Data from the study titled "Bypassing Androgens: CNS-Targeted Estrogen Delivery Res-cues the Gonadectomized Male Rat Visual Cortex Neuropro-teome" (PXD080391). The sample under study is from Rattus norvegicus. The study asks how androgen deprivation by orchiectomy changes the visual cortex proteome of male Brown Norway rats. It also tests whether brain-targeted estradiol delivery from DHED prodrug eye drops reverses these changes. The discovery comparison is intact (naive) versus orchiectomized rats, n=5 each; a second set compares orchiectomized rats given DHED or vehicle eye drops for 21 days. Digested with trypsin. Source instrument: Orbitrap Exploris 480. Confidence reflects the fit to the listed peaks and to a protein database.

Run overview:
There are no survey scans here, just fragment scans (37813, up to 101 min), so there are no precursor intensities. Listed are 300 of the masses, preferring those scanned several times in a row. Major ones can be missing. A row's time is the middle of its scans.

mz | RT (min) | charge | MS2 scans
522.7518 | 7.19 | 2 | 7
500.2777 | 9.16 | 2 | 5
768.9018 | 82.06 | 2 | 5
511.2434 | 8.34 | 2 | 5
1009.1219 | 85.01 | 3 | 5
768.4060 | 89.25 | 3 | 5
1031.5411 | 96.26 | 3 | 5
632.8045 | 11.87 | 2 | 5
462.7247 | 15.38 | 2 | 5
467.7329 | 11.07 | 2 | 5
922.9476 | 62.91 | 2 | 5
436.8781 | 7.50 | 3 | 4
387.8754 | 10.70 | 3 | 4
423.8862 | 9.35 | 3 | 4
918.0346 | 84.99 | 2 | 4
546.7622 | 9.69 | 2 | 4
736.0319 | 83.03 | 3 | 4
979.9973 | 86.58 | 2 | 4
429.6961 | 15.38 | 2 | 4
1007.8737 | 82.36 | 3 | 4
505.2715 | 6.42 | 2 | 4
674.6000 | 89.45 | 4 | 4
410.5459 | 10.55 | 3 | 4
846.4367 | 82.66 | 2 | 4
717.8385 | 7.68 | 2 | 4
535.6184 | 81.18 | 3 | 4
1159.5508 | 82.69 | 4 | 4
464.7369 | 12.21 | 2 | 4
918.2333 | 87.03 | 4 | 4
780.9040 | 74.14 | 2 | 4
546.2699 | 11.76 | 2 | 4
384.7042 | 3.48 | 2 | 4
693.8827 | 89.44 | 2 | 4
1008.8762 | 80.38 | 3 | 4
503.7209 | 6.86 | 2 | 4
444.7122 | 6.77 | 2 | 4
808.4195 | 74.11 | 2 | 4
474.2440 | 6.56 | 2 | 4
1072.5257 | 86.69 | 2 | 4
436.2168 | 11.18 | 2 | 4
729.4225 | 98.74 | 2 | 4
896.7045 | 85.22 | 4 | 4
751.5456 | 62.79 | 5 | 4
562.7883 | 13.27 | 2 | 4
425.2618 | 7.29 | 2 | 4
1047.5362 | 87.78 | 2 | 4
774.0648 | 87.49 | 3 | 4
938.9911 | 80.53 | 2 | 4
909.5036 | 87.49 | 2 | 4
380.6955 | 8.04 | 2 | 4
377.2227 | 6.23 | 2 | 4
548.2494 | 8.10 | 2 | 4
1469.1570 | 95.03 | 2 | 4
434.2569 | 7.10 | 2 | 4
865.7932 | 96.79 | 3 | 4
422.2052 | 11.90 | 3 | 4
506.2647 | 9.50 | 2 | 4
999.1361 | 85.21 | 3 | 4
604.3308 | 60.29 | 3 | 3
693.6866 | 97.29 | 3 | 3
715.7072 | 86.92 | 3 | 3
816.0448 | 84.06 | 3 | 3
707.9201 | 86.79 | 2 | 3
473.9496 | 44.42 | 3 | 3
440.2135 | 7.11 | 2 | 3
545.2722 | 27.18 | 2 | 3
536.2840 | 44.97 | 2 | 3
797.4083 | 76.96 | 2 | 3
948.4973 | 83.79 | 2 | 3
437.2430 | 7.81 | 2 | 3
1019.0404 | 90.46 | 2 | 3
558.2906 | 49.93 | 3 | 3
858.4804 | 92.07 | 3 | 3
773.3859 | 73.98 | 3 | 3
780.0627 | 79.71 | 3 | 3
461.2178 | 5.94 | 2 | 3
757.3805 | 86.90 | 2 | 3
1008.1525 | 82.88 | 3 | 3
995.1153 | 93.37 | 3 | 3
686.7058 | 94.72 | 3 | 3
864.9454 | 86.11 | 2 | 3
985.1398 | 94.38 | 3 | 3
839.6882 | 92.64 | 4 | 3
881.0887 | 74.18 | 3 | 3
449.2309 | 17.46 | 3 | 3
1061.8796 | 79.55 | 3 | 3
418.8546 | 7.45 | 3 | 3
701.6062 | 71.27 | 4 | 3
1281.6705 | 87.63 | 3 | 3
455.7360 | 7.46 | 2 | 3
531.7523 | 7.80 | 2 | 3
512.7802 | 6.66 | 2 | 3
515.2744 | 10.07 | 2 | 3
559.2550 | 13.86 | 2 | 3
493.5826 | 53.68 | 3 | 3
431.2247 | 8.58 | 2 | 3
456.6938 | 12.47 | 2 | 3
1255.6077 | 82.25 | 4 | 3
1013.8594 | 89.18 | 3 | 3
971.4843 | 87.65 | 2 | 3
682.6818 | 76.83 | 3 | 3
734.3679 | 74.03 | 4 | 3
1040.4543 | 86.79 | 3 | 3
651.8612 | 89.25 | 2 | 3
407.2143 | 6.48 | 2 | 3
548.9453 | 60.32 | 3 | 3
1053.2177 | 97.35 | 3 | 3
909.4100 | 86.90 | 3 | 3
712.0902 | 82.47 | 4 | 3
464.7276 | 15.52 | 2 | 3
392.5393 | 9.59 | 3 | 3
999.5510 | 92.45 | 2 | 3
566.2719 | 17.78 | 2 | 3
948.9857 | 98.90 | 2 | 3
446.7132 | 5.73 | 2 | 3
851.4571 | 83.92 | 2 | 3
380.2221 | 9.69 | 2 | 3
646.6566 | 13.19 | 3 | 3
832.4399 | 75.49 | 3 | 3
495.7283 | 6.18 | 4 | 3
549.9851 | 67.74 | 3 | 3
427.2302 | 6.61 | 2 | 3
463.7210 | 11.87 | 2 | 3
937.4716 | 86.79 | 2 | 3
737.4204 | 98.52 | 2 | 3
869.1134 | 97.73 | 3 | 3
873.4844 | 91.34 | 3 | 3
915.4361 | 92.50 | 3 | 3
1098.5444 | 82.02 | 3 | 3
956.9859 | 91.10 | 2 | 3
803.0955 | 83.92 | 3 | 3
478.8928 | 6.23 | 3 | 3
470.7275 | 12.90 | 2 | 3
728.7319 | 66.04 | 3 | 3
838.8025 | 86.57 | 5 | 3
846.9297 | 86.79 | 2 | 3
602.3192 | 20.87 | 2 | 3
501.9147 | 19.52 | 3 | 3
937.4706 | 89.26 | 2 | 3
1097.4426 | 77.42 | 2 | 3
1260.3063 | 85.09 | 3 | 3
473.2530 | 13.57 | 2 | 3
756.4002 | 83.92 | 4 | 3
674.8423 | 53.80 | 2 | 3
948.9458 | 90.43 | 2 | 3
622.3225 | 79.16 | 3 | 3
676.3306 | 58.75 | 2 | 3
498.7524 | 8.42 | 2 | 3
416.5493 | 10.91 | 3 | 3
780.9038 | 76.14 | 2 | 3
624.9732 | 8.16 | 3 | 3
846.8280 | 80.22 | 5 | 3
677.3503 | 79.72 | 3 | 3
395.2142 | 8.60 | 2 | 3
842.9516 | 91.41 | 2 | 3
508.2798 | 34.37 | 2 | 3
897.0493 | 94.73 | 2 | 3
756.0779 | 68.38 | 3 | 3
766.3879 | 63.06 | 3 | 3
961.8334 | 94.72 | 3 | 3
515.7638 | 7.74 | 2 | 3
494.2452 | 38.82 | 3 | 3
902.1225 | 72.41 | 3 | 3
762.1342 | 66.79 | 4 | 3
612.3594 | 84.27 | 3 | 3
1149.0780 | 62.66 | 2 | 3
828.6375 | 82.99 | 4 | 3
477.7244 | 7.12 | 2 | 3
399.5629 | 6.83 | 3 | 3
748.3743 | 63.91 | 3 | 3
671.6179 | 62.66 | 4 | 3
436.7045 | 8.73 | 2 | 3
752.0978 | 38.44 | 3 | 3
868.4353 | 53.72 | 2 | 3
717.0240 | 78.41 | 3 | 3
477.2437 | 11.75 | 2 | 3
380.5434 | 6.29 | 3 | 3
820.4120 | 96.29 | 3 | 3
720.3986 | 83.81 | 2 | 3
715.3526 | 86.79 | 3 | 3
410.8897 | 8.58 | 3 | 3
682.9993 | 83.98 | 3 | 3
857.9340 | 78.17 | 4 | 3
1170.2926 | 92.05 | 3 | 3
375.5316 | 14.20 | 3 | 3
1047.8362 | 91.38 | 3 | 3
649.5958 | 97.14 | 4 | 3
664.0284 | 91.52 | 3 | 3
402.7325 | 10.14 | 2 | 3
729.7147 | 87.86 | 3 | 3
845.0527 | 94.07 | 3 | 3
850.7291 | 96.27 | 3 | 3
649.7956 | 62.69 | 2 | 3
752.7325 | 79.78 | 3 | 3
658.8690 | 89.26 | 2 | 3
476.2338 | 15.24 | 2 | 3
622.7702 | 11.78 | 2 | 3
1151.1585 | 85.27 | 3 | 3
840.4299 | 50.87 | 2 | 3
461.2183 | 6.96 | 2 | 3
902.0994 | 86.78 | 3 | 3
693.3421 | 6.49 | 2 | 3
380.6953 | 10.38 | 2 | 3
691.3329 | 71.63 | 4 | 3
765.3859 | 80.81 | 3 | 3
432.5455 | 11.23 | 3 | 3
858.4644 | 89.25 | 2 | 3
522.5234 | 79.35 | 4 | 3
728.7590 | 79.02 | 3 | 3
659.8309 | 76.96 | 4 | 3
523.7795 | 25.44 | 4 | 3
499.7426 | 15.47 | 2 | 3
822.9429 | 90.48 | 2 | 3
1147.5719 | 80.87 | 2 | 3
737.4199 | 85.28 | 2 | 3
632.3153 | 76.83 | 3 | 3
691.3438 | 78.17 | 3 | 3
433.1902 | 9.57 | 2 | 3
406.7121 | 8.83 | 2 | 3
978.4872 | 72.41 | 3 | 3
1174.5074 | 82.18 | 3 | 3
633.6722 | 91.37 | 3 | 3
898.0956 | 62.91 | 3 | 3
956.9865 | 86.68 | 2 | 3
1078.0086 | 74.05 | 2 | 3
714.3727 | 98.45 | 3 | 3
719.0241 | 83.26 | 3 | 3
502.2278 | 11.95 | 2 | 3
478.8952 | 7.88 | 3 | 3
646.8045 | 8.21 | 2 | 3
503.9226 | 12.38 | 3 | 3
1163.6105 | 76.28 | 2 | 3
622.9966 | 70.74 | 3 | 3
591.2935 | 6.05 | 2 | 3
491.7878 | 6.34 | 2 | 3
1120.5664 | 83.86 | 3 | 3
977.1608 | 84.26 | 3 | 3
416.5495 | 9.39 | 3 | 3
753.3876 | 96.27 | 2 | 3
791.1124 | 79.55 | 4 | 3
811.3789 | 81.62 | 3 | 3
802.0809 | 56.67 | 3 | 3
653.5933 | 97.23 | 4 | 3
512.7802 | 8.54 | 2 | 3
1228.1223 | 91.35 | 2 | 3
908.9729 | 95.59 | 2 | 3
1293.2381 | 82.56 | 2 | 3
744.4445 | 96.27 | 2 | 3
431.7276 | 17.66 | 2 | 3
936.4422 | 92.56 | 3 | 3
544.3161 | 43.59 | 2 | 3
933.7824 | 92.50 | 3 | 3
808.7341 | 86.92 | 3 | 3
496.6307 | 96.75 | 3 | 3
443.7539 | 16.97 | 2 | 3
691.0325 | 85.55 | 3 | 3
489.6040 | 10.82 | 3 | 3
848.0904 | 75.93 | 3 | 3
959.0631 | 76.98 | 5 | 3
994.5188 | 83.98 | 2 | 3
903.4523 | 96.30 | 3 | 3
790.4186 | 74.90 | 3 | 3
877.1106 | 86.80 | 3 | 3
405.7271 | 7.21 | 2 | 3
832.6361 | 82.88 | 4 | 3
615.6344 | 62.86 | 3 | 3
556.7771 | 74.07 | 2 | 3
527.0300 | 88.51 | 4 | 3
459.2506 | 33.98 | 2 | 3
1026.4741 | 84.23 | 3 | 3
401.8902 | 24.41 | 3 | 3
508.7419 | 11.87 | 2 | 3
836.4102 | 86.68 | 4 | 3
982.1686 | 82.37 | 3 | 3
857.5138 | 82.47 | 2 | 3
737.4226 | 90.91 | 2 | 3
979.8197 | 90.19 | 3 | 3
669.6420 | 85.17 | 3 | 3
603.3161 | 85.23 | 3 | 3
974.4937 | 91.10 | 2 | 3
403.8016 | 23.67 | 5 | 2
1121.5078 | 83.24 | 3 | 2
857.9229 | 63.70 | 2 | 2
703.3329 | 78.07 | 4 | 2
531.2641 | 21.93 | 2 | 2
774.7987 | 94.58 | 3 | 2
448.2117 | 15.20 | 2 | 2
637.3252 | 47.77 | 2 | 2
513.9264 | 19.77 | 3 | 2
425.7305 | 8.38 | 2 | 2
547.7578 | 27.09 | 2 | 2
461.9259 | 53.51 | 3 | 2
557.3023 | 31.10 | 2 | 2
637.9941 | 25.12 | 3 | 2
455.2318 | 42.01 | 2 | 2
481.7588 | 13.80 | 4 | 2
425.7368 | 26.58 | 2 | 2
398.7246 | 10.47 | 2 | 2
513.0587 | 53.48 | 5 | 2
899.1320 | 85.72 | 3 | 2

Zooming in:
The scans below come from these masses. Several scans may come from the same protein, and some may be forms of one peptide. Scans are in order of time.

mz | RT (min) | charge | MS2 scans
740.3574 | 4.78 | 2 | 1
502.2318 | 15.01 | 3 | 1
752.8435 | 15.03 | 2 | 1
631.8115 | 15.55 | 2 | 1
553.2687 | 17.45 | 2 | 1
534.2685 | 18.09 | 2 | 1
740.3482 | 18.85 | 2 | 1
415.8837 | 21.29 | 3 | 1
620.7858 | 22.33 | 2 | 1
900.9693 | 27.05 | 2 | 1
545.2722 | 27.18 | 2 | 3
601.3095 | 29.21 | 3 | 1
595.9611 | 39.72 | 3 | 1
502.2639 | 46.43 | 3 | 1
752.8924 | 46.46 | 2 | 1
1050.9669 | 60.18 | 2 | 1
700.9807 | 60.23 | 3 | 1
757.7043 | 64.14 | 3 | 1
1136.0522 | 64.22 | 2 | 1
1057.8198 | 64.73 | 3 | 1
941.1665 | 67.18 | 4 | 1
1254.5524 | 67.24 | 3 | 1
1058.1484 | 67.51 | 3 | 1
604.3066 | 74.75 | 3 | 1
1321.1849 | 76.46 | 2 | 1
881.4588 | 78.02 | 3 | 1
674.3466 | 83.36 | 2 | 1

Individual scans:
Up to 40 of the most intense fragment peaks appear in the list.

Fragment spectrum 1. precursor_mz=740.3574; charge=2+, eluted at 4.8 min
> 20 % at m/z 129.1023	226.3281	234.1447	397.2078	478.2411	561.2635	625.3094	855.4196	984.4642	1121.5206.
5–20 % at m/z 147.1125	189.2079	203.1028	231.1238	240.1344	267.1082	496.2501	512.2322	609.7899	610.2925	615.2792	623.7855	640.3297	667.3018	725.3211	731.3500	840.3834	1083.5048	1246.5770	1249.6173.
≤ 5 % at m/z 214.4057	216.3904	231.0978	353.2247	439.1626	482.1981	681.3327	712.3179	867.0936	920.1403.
Interpretation: TEKHESQKDYSK (prob. 0.99)
From: Src substrate cortactin (Cttn, Q66HL2)
Peak identities: 129.1023: y(1)-H2O; 1121.5206: y(9); 984.4642: y(8); 397.2078: y(3); 855.4196: y(7); 625.3094: y(10)^2+; 234.1447: y(2); 561.2635: y(9)^2+; 478.2411: b(4)-H2O; 731.3500: precursor-H2O^2+; 147.1125: y(1); 1083.5048: b(9); 512.2322: y(4); 203.1028: a(2); 1249.6173: y(10); 496.2501: b(4); 840.3834: b(7); 640.3297: y(5); 667.3018: b(11)^2+; 623.7855: b(10)^2+; 1246.5770: b(10); 267.1082: int HE; 615.2792: b(10)-NH3^2+; 712.3179: b(6); 231.0978: b(2); 482.1981: int HESQ

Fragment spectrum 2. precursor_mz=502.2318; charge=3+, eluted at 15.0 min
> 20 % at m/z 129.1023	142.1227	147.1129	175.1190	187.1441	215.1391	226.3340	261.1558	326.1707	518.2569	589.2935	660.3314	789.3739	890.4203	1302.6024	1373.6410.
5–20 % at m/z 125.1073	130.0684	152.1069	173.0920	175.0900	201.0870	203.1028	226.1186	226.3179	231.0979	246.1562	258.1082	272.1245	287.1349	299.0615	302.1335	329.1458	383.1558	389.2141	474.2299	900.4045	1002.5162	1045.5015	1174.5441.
Interpretation: MAQERQEQEEAR (prob. 0.99)
From: Src substrate cortactin (Cttn, Q66HL2)
Peak identities: 1373.6410: y(11); 175.1190: y(1); 1302.6024: y(10); 246.1562: y(2); 175.0900: a(2); 1174.5441: y(9); 1045.5015: y(8)
Further peaks fit a co-eluting peptide: LTEAAEQNK (2+), giving 147.1129: y(1); 215.1391: b(2); 261.1558: y(2); 389.2141: y(3); 518.2569: y(4); 589.2935: y(5); 660.3314: y(6); 789.3739: y(7); 890.4203: y(8)

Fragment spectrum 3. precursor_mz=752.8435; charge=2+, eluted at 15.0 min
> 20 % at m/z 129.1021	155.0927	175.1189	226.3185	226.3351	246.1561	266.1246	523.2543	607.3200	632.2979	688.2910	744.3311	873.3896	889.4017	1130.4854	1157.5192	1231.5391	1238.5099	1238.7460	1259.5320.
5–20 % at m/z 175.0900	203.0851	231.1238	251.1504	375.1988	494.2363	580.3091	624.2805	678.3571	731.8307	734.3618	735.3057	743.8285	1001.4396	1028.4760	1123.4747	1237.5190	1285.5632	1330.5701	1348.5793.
Interpretation: MAQERQEQEEAR (prob. 0.99)
From: Src substrate cortactin (Cttn, Q66HL2)
Peak identities: 246.1561: y(2); 1259.5320: b(10); 175.1189: y(1); 523.2543: y(8)^2+; 1130.4854: b(9); 889.4017: y(7); 1157.5192: y(9)-NH3; 1231.5391: a(10); 873.3896: b(7); 632.2979: y(5); 375.1988: y(3); 175.0900: a(2); 1330.5701: b(11); 1028.4760: y(8)-NH3; 203.0851: b(2); 1001.4396: b(8)

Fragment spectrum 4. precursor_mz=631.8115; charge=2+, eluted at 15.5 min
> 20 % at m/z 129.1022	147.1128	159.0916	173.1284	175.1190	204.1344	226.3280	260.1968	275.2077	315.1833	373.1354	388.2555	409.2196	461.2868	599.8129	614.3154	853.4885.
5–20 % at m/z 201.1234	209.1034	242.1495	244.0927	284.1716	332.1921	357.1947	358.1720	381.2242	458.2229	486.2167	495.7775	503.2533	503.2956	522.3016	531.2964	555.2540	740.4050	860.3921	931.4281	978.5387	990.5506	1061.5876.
Interpretation: RAEM[+15.9949]N[+0.9840]GLAAQGK (prob. 0.60); or something else (prob. 0.40)
From: Fructose-bisphosphate aldolase C (Aldoc, P09117), if the peptide is right
Peak identities: 129.1022: y(1)-H2O; 147.1128: y(1); 599.8129: precursor-CH4SO^2+; 204.1344: y(2); 486.2167: b(4)-H2O; 555.2540: b(5)-CH4SO; 860.3921: b(8); 931.4281: b(9); 332.1921: y(3)

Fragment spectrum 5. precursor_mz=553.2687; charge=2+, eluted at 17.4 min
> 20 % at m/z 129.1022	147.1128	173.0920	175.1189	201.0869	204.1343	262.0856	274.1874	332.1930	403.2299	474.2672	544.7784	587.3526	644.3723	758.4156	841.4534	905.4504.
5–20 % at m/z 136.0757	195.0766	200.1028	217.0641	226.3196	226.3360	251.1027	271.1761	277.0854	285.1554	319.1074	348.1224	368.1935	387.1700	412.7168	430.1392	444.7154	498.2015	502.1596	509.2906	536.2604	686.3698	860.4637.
Interpretation: AEM[+15.9949]NGLAAQGK (prob. 0.99)
From: Fructose-bisphosphate aldolase C (Aldoc, P09117)
Peak identities: 129.1022: y(1)-H2O; 474.2672: y(5); 173.0920: a(2); 204.1343: y(2); 403.2299: y(4); 758.4156: y(8); 201.0869: b(2); 644.3723: y(7); 332.1930: y(3); 147.1128: y(1); 587.3526: y(6); 905.4504: y(9); 841.4534: y(9)-CH4SO; 262.0856: int M[+15.9949]N; 348.1224: b(3); 319.1074: int M[+15.9949]NG; 277.0854: int EM[+15.9949]; 502.1596: b(5)-NH3; 444.7154: y(9)-NH3^2+; 285.1554: int NGL; 200.1028: int AQ

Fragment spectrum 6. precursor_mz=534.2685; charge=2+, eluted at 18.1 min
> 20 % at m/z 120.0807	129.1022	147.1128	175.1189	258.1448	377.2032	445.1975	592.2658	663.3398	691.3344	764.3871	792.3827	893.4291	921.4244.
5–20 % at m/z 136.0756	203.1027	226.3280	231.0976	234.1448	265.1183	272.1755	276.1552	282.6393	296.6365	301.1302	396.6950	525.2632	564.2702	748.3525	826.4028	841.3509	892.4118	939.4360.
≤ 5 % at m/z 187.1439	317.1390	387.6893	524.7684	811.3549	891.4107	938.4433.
Interpretation: RC[+57.0215]QFVTEK (prob. 0.99)
From: Fructose-bisphosphate aldolase C (Aldoc, P09117)
Peak identities: 129.1022: y(1)-H2O; 147.1128: y(1); 592.2658: b(4); 691.3344: b(5); 663.3398: a(5); 921.4244: b(7); 258.1448: y(2)-H2O; 792.3827: b(6); 893.4291: a(7); 120.0807: immonium F; 445.1975: b(3); 377.2032: y(3); 764.3871: a(6); 276.1552: y(2); 564.2702: a(4); 396.6950: b(6)^2+; 525.2632: precursor-H2O^2+; 231.0976: int TE; 296.6365: b(4)^2+; 203.1027: int TE-CO; 387.6893: b(6)-H2O^2+; 317.1390: b(2)

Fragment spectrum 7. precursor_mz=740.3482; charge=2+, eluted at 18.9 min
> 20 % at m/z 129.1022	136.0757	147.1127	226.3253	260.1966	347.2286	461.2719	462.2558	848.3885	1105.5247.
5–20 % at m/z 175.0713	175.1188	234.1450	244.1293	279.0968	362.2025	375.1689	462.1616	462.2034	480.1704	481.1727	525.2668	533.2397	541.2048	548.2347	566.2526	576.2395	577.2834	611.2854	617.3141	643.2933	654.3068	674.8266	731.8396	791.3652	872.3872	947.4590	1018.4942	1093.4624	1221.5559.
Interpretation: MDKSAVGHEYQSK (prob. 0.99)
From: Src substrate cortactin (Cttn, Q66HL2)
Peak identities: 129.1022: y(1)-H2O; 147.1127: y(1); 848.3885: y(7); 1105.5247: y(10); 136.0757: immonium Y; 1018.4942: y(9); 947.4590: y(8); 617.3141: y(11)^2+; 234.1450: y(2); 525.2668: y(4); 462.2034: b(4); 654.3068: y(5); 674.8266: y(12)^2+; 791.3652: y(6); 533.2397: b(5); 731.8396: precursor-NH3^2+; 375.1689: b(3); 362.2025: y(3)

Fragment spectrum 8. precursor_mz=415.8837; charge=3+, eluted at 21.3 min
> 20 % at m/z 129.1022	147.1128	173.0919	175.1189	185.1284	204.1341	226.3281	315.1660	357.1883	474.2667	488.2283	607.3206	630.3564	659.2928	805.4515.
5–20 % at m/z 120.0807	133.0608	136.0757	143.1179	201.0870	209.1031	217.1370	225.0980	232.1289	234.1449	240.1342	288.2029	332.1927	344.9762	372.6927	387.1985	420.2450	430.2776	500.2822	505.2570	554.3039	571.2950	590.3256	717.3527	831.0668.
Against scan 5, the neutral mass is about 140.11 Da heavier. Shared peaks include scan 5's y(1), y(2), y(3) and y(5). Moved by the same mass: scan 5's b(3) to 488.2283 (b(4) here).
Interpretation: RAEMNGLAAQGK (prob. 0.99)
From: Fructose-bisphosphate aldolase C (Aldoc, P09117)
Peak identities: 129.1022: y(1)-H2O; 659.2928: b(6); 474.2667: y(5); 147.1128: y(1); 357.1883: b(3); 488.2283: b(4); 204.1341: y(2); 315.1660: y(3)-NH3; 332.1927: y(3)

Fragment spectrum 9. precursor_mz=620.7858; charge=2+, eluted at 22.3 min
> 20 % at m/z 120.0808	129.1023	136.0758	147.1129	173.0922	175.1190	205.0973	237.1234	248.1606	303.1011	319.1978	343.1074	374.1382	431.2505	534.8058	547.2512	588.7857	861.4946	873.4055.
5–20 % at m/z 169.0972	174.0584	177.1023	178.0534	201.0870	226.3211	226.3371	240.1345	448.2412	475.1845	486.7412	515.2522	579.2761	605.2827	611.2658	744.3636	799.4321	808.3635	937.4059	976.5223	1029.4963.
Interpretation: FGVEQDRM[+15.9949]DK (prob. 0.99)
From: Src substrate cortactin (Cttn, Q66HL2)
Peak identities: 129.1023: y(1)-H2O; 120.0808: immonium F; 147.1129: y(1); 588.7857: precursor-CH4SO^2+; 205.0973: b(2); 873.4055: y(7)-CH4SO; 547.2512: y(9)^2+; 937.4059: y(7); 744.3636: y(6)-CH4SO; 808.3635: y(6); 1029.4963: y(9)-CH4SO; 515.2522: y(9)-CH4SO^2+; 177.1023: a(2)

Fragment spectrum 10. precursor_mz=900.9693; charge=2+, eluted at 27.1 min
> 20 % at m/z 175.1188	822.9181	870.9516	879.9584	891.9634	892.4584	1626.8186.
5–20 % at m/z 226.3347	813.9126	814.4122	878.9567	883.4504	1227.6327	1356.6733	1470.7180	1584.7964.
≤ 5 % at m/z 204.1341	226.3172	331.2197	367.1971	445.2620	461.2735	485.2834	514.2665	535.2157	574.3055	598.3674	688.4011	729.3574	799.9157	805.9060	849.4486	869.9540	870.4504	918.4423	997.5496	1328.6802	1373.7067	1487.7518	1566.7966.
Interpretation: RLSQIGVENTEENRR (prob. 0.99)
From: Fructose-bisphosphate aldolase C (Aldoc, P09117)
Peak identities: 892.4584: precursor-NH3^2+; 175.1188: y(1); 822.9181: y(14)^2+; 891.9634: precursor-H2O^2+; 1626.8186: b(14); 814.4122: y(14)-NH3^2+; 813.9126: b(14)^2+; 1356.6733: b(12); 1227.6327: b(11); 1470.7180: b(13); 445.2620: y(3); 331.2197: y(2); 574.3055: y(4); 918.4423: y(7); 1328.6802: a(12); 598.3674: b(5); 997.5496: b(9); 485.2834: b(4)

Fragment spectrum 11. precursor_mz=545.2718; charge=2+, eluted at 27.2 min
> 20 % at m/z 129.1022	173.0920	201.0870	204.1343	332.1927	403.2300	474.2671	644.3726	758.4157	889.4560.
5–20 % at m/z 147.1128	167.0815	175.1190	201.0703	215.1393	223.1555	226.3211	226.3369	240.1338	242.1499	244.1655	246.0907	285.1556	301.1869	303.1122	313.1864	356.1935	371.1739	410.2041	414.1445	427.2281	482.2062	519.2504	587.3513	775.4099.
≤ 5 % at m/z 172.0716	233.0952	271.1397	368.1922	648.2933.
Relative to scan 5, the neutral mass is about 15.99 Da lighter. The peaks in common include that scan's y(1), y(2), y(3), y(4), y(5), y(6), y(7) and y(8). Shifted by that mass: scan 5's y(9) to 889.4560.
Interpretation: AEMNGLAAQGK (prob. 0.99)
From: Fructose-bisphosphate aldolase C (Aldoc, P09117)
Peak identities: 201.0870: b(2); 173.0920: a(2); 474.2671: y(5); 758.4157: y(8); 644.3726: y(7); 403.2300: y(4); 129.1022: y(1)-H2O; 889.4560: y(9); 204.1343: y(2); 332.1927: y(3); 587.3513: y(6); 147.1128: y(1); 246.0907: int MN; 303.1122: int MNG; 285.1556: int NGL; 356.1935: int NGLA; 242.1499: int GLA; 313.1864: int GLAA; 172.0716: int NG; 271.1397: int AAQ

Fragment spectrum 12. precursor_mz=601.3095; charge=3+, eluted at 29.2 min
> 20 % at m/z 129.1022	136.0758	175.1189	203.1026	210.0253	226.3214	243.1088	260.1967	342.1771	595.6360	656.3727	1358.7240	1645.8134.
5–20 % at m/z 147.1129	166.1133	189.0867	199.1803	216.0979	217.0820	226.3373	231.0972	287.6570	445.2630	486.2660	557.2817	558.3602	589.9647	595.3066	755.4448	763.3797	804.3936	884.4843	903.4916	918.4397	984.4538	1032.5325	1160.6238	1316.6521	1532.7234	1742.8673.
Relative to scan 10, this peptide measures about 0.98 Da heavier. Recurring here: that scan's y(1), y(3) and y(7). Shifted by that mass: that scan's b(4) to 486.2660.
Interpretation: RLSQ[+0.9840]IGVENTEENRR (prob. 0.95)
From: Fructose-bisphosphate aldolase C (Aldoc, P09117)
Peak identities: 595.6360: precursor-NH3^3+; 175.1189: y(1); 1645.8134: y(14); 656.3727: b(6); 595.3066: precursor-H2O^3+; 918.4397: y(7); 445.2630: y(3); 884.4843: b(8); 166.1133: y(2)^2+; 804.3936: y(6); 755.4448: b(7); 486.2660: b(4); 1532.7234: y(13); 557.2817: y(4)-NH3; 1316.6521: y(11); 287.6570: y(4)^2+

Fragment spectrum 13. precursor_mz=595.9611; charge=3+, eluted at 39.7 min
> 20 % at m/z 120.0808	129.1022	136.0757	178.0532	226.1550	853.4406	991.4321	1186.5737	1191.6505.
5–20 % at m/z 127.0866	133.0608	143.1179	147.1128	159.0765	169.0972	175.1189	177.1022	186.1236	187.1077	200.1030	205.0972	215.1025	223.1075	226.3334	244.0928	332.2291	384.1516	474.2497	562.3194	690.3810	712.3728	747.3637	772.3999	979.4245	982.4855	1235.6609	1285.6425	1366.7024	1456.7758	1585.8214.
Interpretation: VDQSAVGFEYQGKTEK (prob. 0.99)
From: Src substrate cortactin (Cttn, Q66HL2)
Peak identities: 129.1022: y(1)-H2O; 1186.5737: y(10); 136.0757: immonium Y; 120.0808: immonium F; 853.4406: y(7); 147.1128: y(1); 982.4855: y(8); 562.3194: y(5); 187.1077: a(2); 1285.6425: y(11); 215.1025: b(2); 690.3810: y(6)

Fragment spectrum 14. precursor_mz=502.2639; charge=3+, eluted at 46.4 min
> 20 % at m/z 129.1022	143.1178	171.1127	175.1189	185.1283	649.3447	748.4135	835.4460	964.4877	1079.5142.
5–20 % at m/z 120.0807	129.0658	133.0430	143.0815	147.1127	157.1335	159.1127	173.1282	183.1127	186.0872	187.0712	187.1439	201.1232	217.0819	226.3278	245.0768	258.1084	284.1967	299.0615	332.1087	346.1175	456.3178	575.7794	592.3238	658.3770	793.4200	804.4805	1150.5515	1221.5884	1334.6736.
Interpretation: GILAADESVGSMAKR (prob. 0.99)
From: Fructose-bisphosphate aldolase C (Aldoc, P09117)
Peak identities: 143.1178: a(2); 649.3447: y(6); 835.4460: y(8); 171.1127: b(2); 748.4135: y(7); 1079.5142: y(10); 185.1283: int LA; 175.1189: y(1); 964.4877: y(9); 157.1335: int LA-CO; 575.7794: y(11)^2+; 1221.5884: y(12); 245.0768: int DE; 592.3238: y(5); 284.1967: b(3); 258.1084: int AAD; 187.0712: int AD; 1150.5515: y(11); 143.0815: int AA; 217.0819: int ES; 332.1087: int DES; 1334.6736: y(13)

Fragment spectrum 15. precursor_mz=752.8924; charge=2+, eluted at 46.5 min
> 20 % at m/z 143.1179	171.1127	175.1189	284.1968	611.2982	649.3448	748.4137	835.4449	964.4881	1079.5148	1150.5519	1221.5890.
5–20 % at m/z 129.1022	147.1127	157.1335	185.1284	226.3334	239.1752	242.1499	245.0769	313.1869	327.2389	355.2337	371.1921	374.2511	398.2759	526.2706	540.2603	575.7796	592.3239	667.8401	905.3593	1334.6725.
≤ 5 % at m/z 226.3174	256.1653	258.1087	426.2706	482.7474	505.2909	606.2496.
Same neutral mass as scan 14, at another charge and at about the same time. Recurring here: scan 14's y(7), y(8), y(9), y(10), y(11), y(11)^2+, y(12) and y(13).
Interpretation: GILAADESVGSMAKR (prob. 0.99)
From: Fructose-bisphosphate aldolase C (Aldoc, P09117)
Peak identities: 1150.5519: y(11); 1079.5148: y(10); 1221.5890: y(12); 284.1968: b(3); 649.3448: y(6); 835.4449: y(8); 964.4881: y(9); 143.1179: a(2); 171.1127: b(2); 175.1189: y(1); 748.4137: y(7); 611.2982: y(12)^2+; 667.8401: y(13)^2+; 355.2337: b(4); 1334.6725: y(13); 185.1284: int LA; 575.7796: y(11)^2+; 592.3239: y(5); 398.2759: a(5); 540.2603: y(10)^2+; 371.1921: int LAAD; 157.1335: int LA-CO; 327.2389: a(4); 374.2511: y(3); 245.0769: int DE; 426.2706: b(5); 258.1087: int AAD; 256.1653: int LAA; 505.2909: y(4); 482.7474: y(9)^2+

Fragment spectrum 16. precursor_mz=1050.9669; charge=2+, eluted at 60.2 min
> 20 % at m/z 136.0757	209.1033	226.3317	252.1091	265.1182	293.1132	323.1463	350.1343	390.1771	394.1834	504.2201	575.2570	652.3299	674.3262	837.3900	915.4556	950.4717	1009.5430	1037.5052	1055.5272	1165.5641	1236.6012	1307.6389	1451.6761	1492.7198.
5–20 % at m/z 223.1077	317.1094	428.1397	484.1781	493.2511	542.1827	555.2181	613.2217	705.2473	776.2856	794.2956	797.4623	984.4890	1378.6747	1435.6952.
Interpretation: YEGSGDGGAAAQSLYVANHAY (prob. 0.99)
From: Fructose-bisphosphate aldolase C (Aldoc, P09117)
Peak identities: 136.0757: immonium Y; 575.2570: y(5); 265.1182: a(2); 390.1771: y(3); 293.1132: b(2); 1236.6012: y(11); 837.3900: y(7); 674.3262: y(6); 1037.5052: y(9); 1307.6389: y(12); 504.2201: y(4); 323.1463: int ANH; 1165.5641: y(10); 350.1343: b(3); 209.1033: int HA; 394.1834: int ANHA; 1492.7198: y(15); 252.1091: int NH; 950.4717: y(8); 317.1094: int GSGD; 776.2856: b(9)-H2O; 1435.6952: y(14); 1378.6747: y(13); 794.2956: b(9); 705.2473: b(8)-H2O

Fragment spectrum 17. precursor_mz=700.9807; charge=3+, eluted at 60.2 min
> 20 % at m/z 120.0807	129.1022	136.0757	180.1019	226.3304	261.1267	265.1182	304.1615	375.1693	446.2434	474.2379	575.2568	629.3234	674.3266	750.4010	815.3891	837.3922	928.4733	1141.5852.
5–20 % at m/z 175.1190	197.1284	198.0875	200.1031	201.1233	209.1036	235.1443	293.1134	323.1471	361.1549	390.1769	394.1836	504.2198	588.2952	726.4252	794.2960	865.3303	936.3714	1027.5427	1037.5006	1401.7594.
Same neutral mass as scan 16, at another charge and at about the same time. Shared peaks include that scan's b(2), b(9), y(3), y(4), y(5), y(6), y(7) and y(9).
Interpretation: YEGSGDGGAAAQSLYVANHAY (prob. 0.99)
From: Fructose-bisphosphate aldolase C (Aldoc, P09117)
Peak identities: 136.0757: immonium Y; 837.3922: y(7); 265.1182: a(2); 575.2568: y(5); 674.3266: y(6); 794.2960: b(9); 390.1769: y(3); 865.3303: b(10); 323.1471: int ANH; 293.1134: b(2); 394.1836: int ANHA; 504.2198: y(4); 936.3714: b(11); 200.1031: int GAA; 1037.5006: y(9)
Further peaks fit a co-eluting peptide: IM[+15.9949]NVIGEPIDER (2+), giving 175.1190: y(1); 261.1267: b(2); 304.1615: y(2); 375.1693: b(3); 474.2379: b(4); 629.3234: y(5); 815.3891: y(7); 928.4733: y(8); 1027.5427: y(9); 1141.5852: y(10)

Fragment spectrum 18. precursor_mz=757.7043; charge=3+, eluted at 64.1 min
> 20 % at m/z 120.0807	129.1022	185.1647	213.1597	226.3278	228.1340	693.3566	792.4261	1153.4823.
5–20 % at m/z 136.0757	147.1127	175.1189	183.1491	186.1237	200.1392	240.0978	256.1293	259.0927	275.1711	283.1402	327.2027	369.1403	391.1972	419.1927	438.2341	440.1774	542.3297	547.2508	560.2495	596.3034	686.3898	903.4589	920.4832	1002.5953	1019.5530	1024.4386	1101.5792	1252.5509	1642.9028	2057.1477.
Interpretation: MDKNASTFEEVVQVPSAYQK (prob. 0.99)
From: Src substrate cortactin (Cttn, Q66HL2)
Peak identities: 693.3566: y(6); 129.1022: y(1)-H2O; 1153.4823: b(10); 792.4261: y(7); 120.0807: immonium F; 228.1340: int VQ; 147.1127: y(1); 1019.5530: y(9); 903.4589: y(8)-NH3; 920.4832: y(8); 1252.5509: b(11); 200.1392: int VQ-CO; 275.1711: y(2); 438.2341: y(3); 136.0757: immonium Y; 256.1293: int PSA; 560.2495: b(5); 547.2508: int PSAYQ; 1024.4386: b(9); 259.0927: int EE; 419.1927: int PSAY; 596.3034: y(5); 327.2027: int VVQ

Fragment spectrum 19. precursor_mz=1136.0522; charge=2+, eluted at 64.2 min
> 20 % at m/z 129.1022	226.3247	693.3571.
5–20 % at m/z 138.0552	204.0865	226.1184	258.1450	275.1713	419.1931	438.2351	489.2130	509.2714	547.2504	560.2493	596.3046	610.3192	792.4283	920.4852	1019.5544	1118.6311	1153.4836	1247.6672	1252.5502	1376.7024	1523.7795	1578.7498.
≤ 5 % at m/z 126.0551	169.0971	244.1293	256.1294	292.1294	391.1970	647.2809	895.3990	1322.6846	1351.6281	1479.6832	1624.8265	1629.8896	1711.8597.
Same neutral mass as scan 18, in a different charge state and at about the same time. The peaks in common include that scan's b(11), y(2), y(3), y(5), y(6), y(7), y(8) and y(9).
Interpretation: MDKNASTFEEVVQVPSAYQK (prob. 0.99)
From: Src substrate cortactin (Cttn, Q66HL2)
Peak identities: 693.3571: y(6); 129.1022: y(1)-H2O; 792.4283: y(7); 1019.5544: y(9); 438.2351: y(3); 547.2504: int PSAYQ; 489.2130: b(4); 560.2493: b(5); 920.4852: y(8); 258.1450: y(2)-NH3; 275.1713: y(2); 1376.7024: y(12); 1523.7795: y(13); 1118.6311: y(10); 1578.7498: b(14); 1252.5502: b(11); 596.3046: y(5); 1153.4836: b(10); 419.1931: int PSAY; 1247.6672: y(11); 509.2714: y(4); 1624.8265: y(14); 1711.8597: y(15); 244.1293: int DK; 1351.6281: b(12); 647.2809: b(6); 256.1294: int PSA; 1479.6832: b(13); 292.1294: int YQ; 895.3990: b(8)

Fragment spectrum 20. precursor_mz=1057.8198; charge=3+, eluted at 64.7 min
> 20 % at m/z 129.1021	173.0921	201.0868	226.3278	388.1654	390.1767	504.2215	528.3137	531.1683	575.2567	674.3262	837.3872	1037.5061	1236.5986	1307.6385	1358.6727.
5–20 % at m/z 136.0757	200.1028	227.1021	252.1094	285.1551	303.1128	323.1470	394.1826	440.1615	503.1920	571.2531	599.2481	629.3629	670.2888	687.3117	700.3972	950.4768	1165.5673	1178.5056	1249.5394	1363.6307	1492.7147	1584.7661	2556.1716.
Against scan 17, this peptide measures about 1070.52 Da heavier. Shared peaks include that scan's y(3), y(4), y(5), y(6), y(7) and y(9). Shifted by that mass: scan 17's b(2) to 1363.6307 (b(13) here).
Interpretation: AEMNGLAAQGKYEGSGDGGAAAQSLYVANHAY (prob. 0.99)
From: Fructose-bisphosphate aldolase C (Aldoc, P09117)
Peak identities: 575.2567: y(5); 837.3872: y(7); 201.0868: b(2); 1037.5061: y(9); 674.3262: y(6); 1236.5986: y(11); 390.1767: y(3); 504.2215: y(4); 1307.6385: y(12); 173.0921: a(2); 1165.5673: y(10); 323.1470: int ANH; 950.4768: y(8); 599.2481: b(6)-NH3; 136.0757: immonium Y; 200.1028: int AQ; 1492.7147: y(15); 503.1920: b(5); 285.1551: int NGL; 252.1094: int NH; 1363.6307: b(13); 670.2888: b(7)-NH3; 303.1128: int MNG; 394.1826: int ANHA; 687.3117: b(7); 2556.1716: y(26)

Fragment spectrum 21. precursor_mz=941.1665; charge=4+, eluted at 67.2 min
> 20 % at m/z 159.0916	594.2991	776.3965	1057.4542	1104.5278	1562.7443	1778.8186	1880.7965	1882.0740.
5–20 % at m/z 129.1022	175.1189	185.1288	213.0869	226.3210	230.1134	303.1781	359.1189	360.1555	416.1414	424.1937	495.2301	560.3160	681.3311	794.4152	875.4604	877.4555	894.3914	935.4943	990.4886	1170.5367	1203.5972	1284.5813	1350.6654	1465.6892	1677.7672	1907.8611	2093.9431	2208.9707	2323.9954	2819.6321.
Interpretation: ASAGHAVSITQDDGGADDWETDPDFVNDVSEKEQR (prob. 0.99)
From: Src substrate cortactin (Cttn, Q66HL2)
Peak identities: 1562.7443: y(13); 776.3965: y(6); 594.2991: b(7); 1104.5278: y(9); 159.0916: immonium W; 1778.8186: y(15); 1350.6654: y(11); 1907.8611: y(16); 794.4152: b(9); 495.2301: b(6); 1203.5972: y(10); 681.3311: b(8); 875.4604: y(7); 1677.7672: y(14); 303.1781: y(2); 2093.9431: y(17); 877.4555: b(10)-H2O; 175.1189: y(1); 213.0869: int DP; 230.1134: b(3); 2323.9954: y(19); 424.1937: b(5); 560.3160: y(4); 990.4886: y(8); 360.1555: int PDF; 2208.9707: y(18); 1465.6892: y(12); 416.1414: int QDDG; 359.1189: int QDD

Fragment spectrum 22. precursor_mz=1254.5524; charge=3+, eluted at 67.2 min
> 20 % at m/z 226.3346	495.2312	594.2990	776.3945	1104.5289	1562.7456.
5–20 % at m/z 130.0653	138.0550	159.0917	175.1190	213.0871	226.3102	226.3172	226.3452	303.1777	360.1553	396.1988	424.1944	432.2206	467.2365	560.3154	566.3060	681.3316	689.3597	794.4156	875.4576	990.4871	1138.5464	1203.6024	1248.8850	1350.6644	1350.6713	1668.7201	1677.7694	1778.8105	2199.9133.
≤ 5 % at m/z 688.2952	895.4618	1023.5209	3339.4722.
The same neutral mass as scan 21, in a different charge state and at about the same time. The peaks in common include that scan's y(7), y(8), y(9), y(10), y(11), y(13), y(14) and y(15).
Interpretation: ASAGHAVSITQDDGGADDWETDPDFVNDVSEKEQR (prob. 0.99)
From: Src substrate cortactin (Cttn, Q66HL2)
Peak identities: 1562.7456: y(13); 776.3945: y(6); 1104.5289: y(9); 495.2312: b(6); 594.2990: b(7); 875.4576: y(7); 424.1944: b(5); 1350.6644: y(11); 159.0917: immonium W; 303.1777: y(2); 990.4871: y(8); 396.1988: a(5); 794.4156: b(9); 360.1553: int PDF; 1203.6024: y(10); 175.1190: y(1); 681.3316: b(8); 560.3154: y(4); 1677.7694: y(14); 432.2206: y(3); 467.2365: a(6); 213.0871: int DP; 1668.7201: b(18); 1778.8105: y(15); 2199.9133: b(22); 566.3060: a(7); 1138.5464: b(12); 1248.8850: precursor-NH3^3+; 689.3597: y(5); 895.4618: b(10); 1023.5209: b(11); 688.2952: int PDFVND

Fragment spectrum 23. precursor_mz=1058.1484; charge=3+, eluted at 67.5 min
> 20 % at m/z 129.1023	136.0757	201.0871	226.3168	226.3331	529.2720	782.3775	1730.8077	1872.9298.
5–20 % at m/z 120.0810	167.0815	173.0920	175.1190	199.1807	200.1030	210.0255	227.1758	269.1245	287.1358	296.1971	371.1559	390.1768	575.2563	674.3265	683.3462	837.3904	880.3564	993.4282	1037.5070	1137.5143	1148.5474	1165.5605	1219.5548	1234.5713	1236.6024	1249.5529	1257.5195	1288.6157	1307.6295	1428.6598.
Against scan 20, the neutral mass is about 0.99 Da heavier. Shared peaks include scan 20's y(3), y(5), y(6), y(7), y(9), y(10), y(11) and y(12).
Interpretation: AEMN[+0.9840]GLAAQGKYEGSGDGGAAAQSLYVANHAY (prob. 0.55); or AEMNGLAAQGKYEGSGDGGAAAQSLYVANHAY via the M+1 peak (prob. 0.05); or something else (prob. 0.40)
The extra dalton could be deamidation or an isotope peak.
From: Fructose-bisphosphate aldolase C (Aldoc, P09117), if the peptide is right
Peak identities, taking the likeliest candidate: 201.0871: b(2); 136.0757: immonium Y; 173.0920: a(2); 575.2563: y(5); 837.3904: y(7); 390.1768: y(3); 1037.5070: y(9); 200.1030: int GAA; 674.3265: y(6); 269.1245: int AQS-H2O; 1236.6024: y(11); 1165.5605: y(10); 1148.5474: y(10)-NH3; 1307.6295: y(12); 287.1358: int AQS

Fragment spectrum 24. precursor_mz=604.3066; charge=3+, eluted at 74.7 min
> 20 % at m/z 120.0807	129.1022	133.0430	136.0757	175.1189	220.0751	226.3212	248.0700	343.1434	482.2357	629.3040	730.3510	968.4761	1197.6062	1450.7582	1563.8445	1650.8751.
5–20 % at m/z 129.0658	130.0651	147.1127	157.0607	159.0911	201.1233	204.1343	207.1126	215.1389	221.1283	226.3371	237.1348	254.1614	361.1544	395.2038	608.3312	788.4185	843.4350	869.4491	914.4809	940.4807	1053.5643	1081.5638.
Interpretation: C[+57.0215]SLPRPWALTFSYGR (prob. 0.99)
From: Fructose-bisphosphate aldolase C (Aldoc, P09117)
Peak identities: 120.0807: immonium F; 1450.7582: y(12); 730.3510: y(6); 629.3040: y(5); 968.4761: b(8); 1563.8445: y(13); 136.0757: immonium Y; 482.2357: y(4); 1650.8751: y(14); 133.0430: a(1); 248.0700: b(2); 175.1189: y(1); 220.0751: a(2); 1197.6062: y(10); 343.1434: b(3)-H2O; 843.4350: y(7); 254.1614: int PR; 940.4807: a(8); 395.2038: y(3); 361.1544: b(3); 201.1233: int SL; 1053.5643: a(9); 914.4809: y(8); 608.3312: int PRPWA; 1081.5638: b(9); 159.0911: immonium W; 215.1389: int LT

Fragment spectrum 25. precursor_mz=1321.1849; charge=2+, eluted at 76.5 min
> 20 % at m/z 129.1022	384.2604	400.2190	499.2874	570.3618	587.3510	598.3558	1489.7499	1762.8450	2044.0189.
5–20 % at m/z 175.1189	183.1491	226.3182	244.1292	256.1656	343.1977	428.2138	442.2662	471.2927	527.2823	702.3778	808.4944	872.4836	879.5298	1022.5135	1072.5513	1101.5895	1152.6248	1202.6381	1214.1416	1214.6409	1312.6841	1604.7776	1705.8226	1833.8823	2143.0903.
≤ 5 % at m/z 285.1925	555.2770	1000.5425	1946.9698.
Interpretation: VDKGVVPLAGTDGETTTQGLDGLLER (prob. 0.99)
From: Fructose-bisphosphate aldolase C (Aldoc, P09117)
Peak identities: 2044.0189: y(20); 598.3558: b(6); 587.3510: y(5); 499.2874: b(5); 1489.7499: y(14); 1762.8450: y(17); 570.3618: a(6); 384.2604: int KGVV; 400.2190: b(4); 471.2927: a(5); 1833.8823: y(18); 1022.5135: y(20)^2+; 879.5298: b(9); 2143.0903: y(21); 872.4836: y(8); 175.1189: y(1); 343.1977: b(3); 1214.6409: y(24)^2+ isotope; 808.4944: b(8); 256.1656: int GVV; 244.1292: int DK; 1152.6248: b(12); 1312.6841: precursor-NH3^2+; 1604.7776: y(15); 1101.5895: y(10); 1705.8226: y(16); 1202.6381: y(11); 1214.1416: y(24)^2+; 702.3778: y(6); 1000.5425: y(9); 1946.9698: y(19); 285.1925: int KGV; 555.2770: int PLAGTD

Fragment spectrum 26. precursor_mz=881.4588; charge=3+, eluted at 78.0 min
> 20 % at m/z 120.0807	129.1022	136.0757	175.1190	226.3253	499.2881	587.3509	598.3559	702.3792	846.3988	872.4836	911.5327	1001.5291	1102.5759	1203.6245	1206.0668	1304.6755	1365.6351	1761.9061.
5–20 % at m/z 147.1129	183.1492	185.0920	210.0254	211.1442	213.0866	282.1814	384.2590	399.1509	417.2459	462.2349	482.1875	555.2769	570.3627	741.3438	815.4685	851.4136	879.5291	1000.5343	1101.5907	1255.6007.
Against scan 25, the neutral mass is about 1.00 Da heavier. The peaks in common include that scan's b(5), b(6), b(9), y(1), y(5), y(6) and y(8). Shifted by that mass: that scan's y(9) to 1001.5291, y(10) to 1102.5759, y(11) to 1203.6245.
Interpretation: VDKGVVPLAGTDGETTTQ[+0.9840]GLDGLLER (prob. 0.98)
From: Fructose-bisphosphate aldolase C (Aldoc, P09117)
Peak identities: 872.4836: y(8); 598.3559: b(6); 587.3509: y(5); 702.3792: y(6); 1102.5759: y(10); 1001.5291: y(9); 499.2881: b(5); 175.1190: y(1); 1203.6245: y(11); 1304.6755: y(12); 417.2459: y(3); 570.3627: a(6); 384.2590: int KGVV; 815.4685: y(7); 211.1442: int PL; 183.1492: int PL-CO; 555.2769: int PLAGTD; 879.5291: b(9); 282.1814: int PLA

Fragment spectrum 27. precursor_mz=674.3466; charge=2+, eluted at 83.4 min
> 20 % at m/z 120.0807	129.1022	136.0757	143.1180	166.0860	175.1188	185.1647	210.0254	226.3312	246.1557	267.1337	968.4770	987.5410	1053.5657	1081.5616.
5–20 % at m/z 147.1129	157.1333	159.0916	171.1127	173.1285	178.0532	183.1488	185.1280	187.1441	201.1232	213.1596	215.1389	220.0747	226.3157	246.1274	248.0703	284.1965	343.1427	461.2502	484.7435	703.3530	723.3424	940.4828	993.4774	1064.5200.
Compared with scan 24, this peptide measures about 463.22 Da lighter. The peaks in common include scan 24's b(2), b(8) and b(9). Moved by the same mass: scan 24's y(5) to 166.0860 (y(1) here), y(6) to 267.1337 (y(2) here), y(12) to 987.5410 (y(8) here).
Interpretation: C[+57.0215]SLPRPWALTF (prob. 0.99)
From: Fructose-bisphosphate aldolase C (Aldoc, P09117)
Peak identities: 120.0807: immonium F; 1053.5657: a(9); 968.4770: b(8); 267.1337: y(2); 1081.5616: b(9); 987.5410: y(8); 166.0860: y(1); 159.0916: immonium W; 248.0703: b(2); 940.4828: a(8); 484.7435: b(8)^2+; 343.1427: b(3)-H2O; 220.0747: a(2)

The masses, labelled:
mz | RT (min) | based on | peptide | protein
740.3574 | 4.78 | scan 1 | TEKHESQKDYSK | Cttn
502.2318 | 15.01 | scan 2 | MAQERQEQEEAR | Cttn
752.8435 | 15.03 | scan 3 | MAQERQEQEEAR | Cttn
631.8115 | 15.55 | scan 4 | RAEM[+15.9949]N[+0.9840]GLAAQGK (uncertain) | Aldoc, if the peptide is right
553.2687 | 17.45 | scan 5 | AEM[+15.9949]NGLAAQGK | Aldoc
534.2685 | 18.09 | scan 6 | RC[+57.0215]QFVTEK | Aldoc
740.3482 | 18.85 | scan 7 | MDKSAVGHEYQSK | Cttn
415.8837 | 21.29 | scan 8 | RAEMNGLAAQGK | Aldoc
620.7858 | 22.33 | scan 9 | FGVEQDRM[+15.9949]DK | Cttn
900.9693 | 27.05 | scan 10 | RLSQIGVENTEENRR | Aldoc
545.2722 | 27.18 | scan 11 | AEMNGLAAQGK | Aldoc
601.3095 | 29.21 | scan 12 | RLSQ[+0.9840]IGVENTEENRR | Aldoc
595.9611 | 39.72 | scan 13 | VDQSAVGFEYQGKTEK | Cttn
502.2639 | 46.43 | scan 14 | GILAADESVGSMAKR | Aldoc
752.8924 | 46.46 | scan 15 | GILAADESVGSMAKR | Aldoc
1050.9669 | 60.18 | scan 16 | YEGSGDGGAAAQSLYVANHAY | Aldoc
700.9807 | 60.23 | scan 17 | YEGSGDGGAAAQSLYVANHAY | Aldoc
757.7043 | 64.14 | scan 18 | MDKNASTFEEVVQVPSAYQK | Cttn
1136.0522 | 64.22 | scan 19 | MDKNASTFEEVVQVPSAYQK | Cttn
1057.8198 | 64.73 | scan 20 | AEMNGLAAQGKYEGSGDGGAAAQSLYVANHAY | Aldoc
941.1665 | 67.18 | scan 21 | ASAGHAVSITQDDGGADDWETDPDFVNDVSEKEQR | Cttn
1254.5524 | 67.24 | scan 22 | ASAGHAVSITQDDGGADDWETDPDFVNDVSEKEQR | Cttn
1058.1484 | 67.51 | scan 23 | AEMN[+0.9840]GLAAQGKYEGSGDGGAAAQSLYVANHAY (uncertain) | Aldoc, if the peptide is right
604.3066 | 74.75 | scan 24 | C[+57.0215]SLPRPWALTFSYGR | Aldoc
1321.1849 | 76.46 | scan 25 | VDKGVVPLAGTDGETTTQGLDGLLER | Aldoc
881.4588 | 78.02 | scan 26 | VDKGVVPLAGTDGETTTQ[+0.9840]GLDGLLER | Aldoc
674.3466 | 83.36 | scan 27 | C[+57.0215]SLPRPWALTF | Aldoc

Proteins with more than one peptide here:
- Scans 1, 2, 3, 7, 9, 13, 18, 19, 21 and 22: 7 peptides of Src substrate cortactin (Cttn, Q66HL2). These scans cover residues 4-38, 88-107, 132-147, 182-193, 280-299 and 340-351 of its 509 residues.
- Scans 5, 6, 8, 10, 11, 12, 14, 15, 16, 17, 20, 24, 25, 26 and 27: 10 peptides of Fructose-bisphosphate aldolase C (Aldoc, P09117). These scans cover residues 29-57, 109-134, 201-208, 290-304 and 331-363 of its 363 residues. Scans 4 and 23 may belong here too.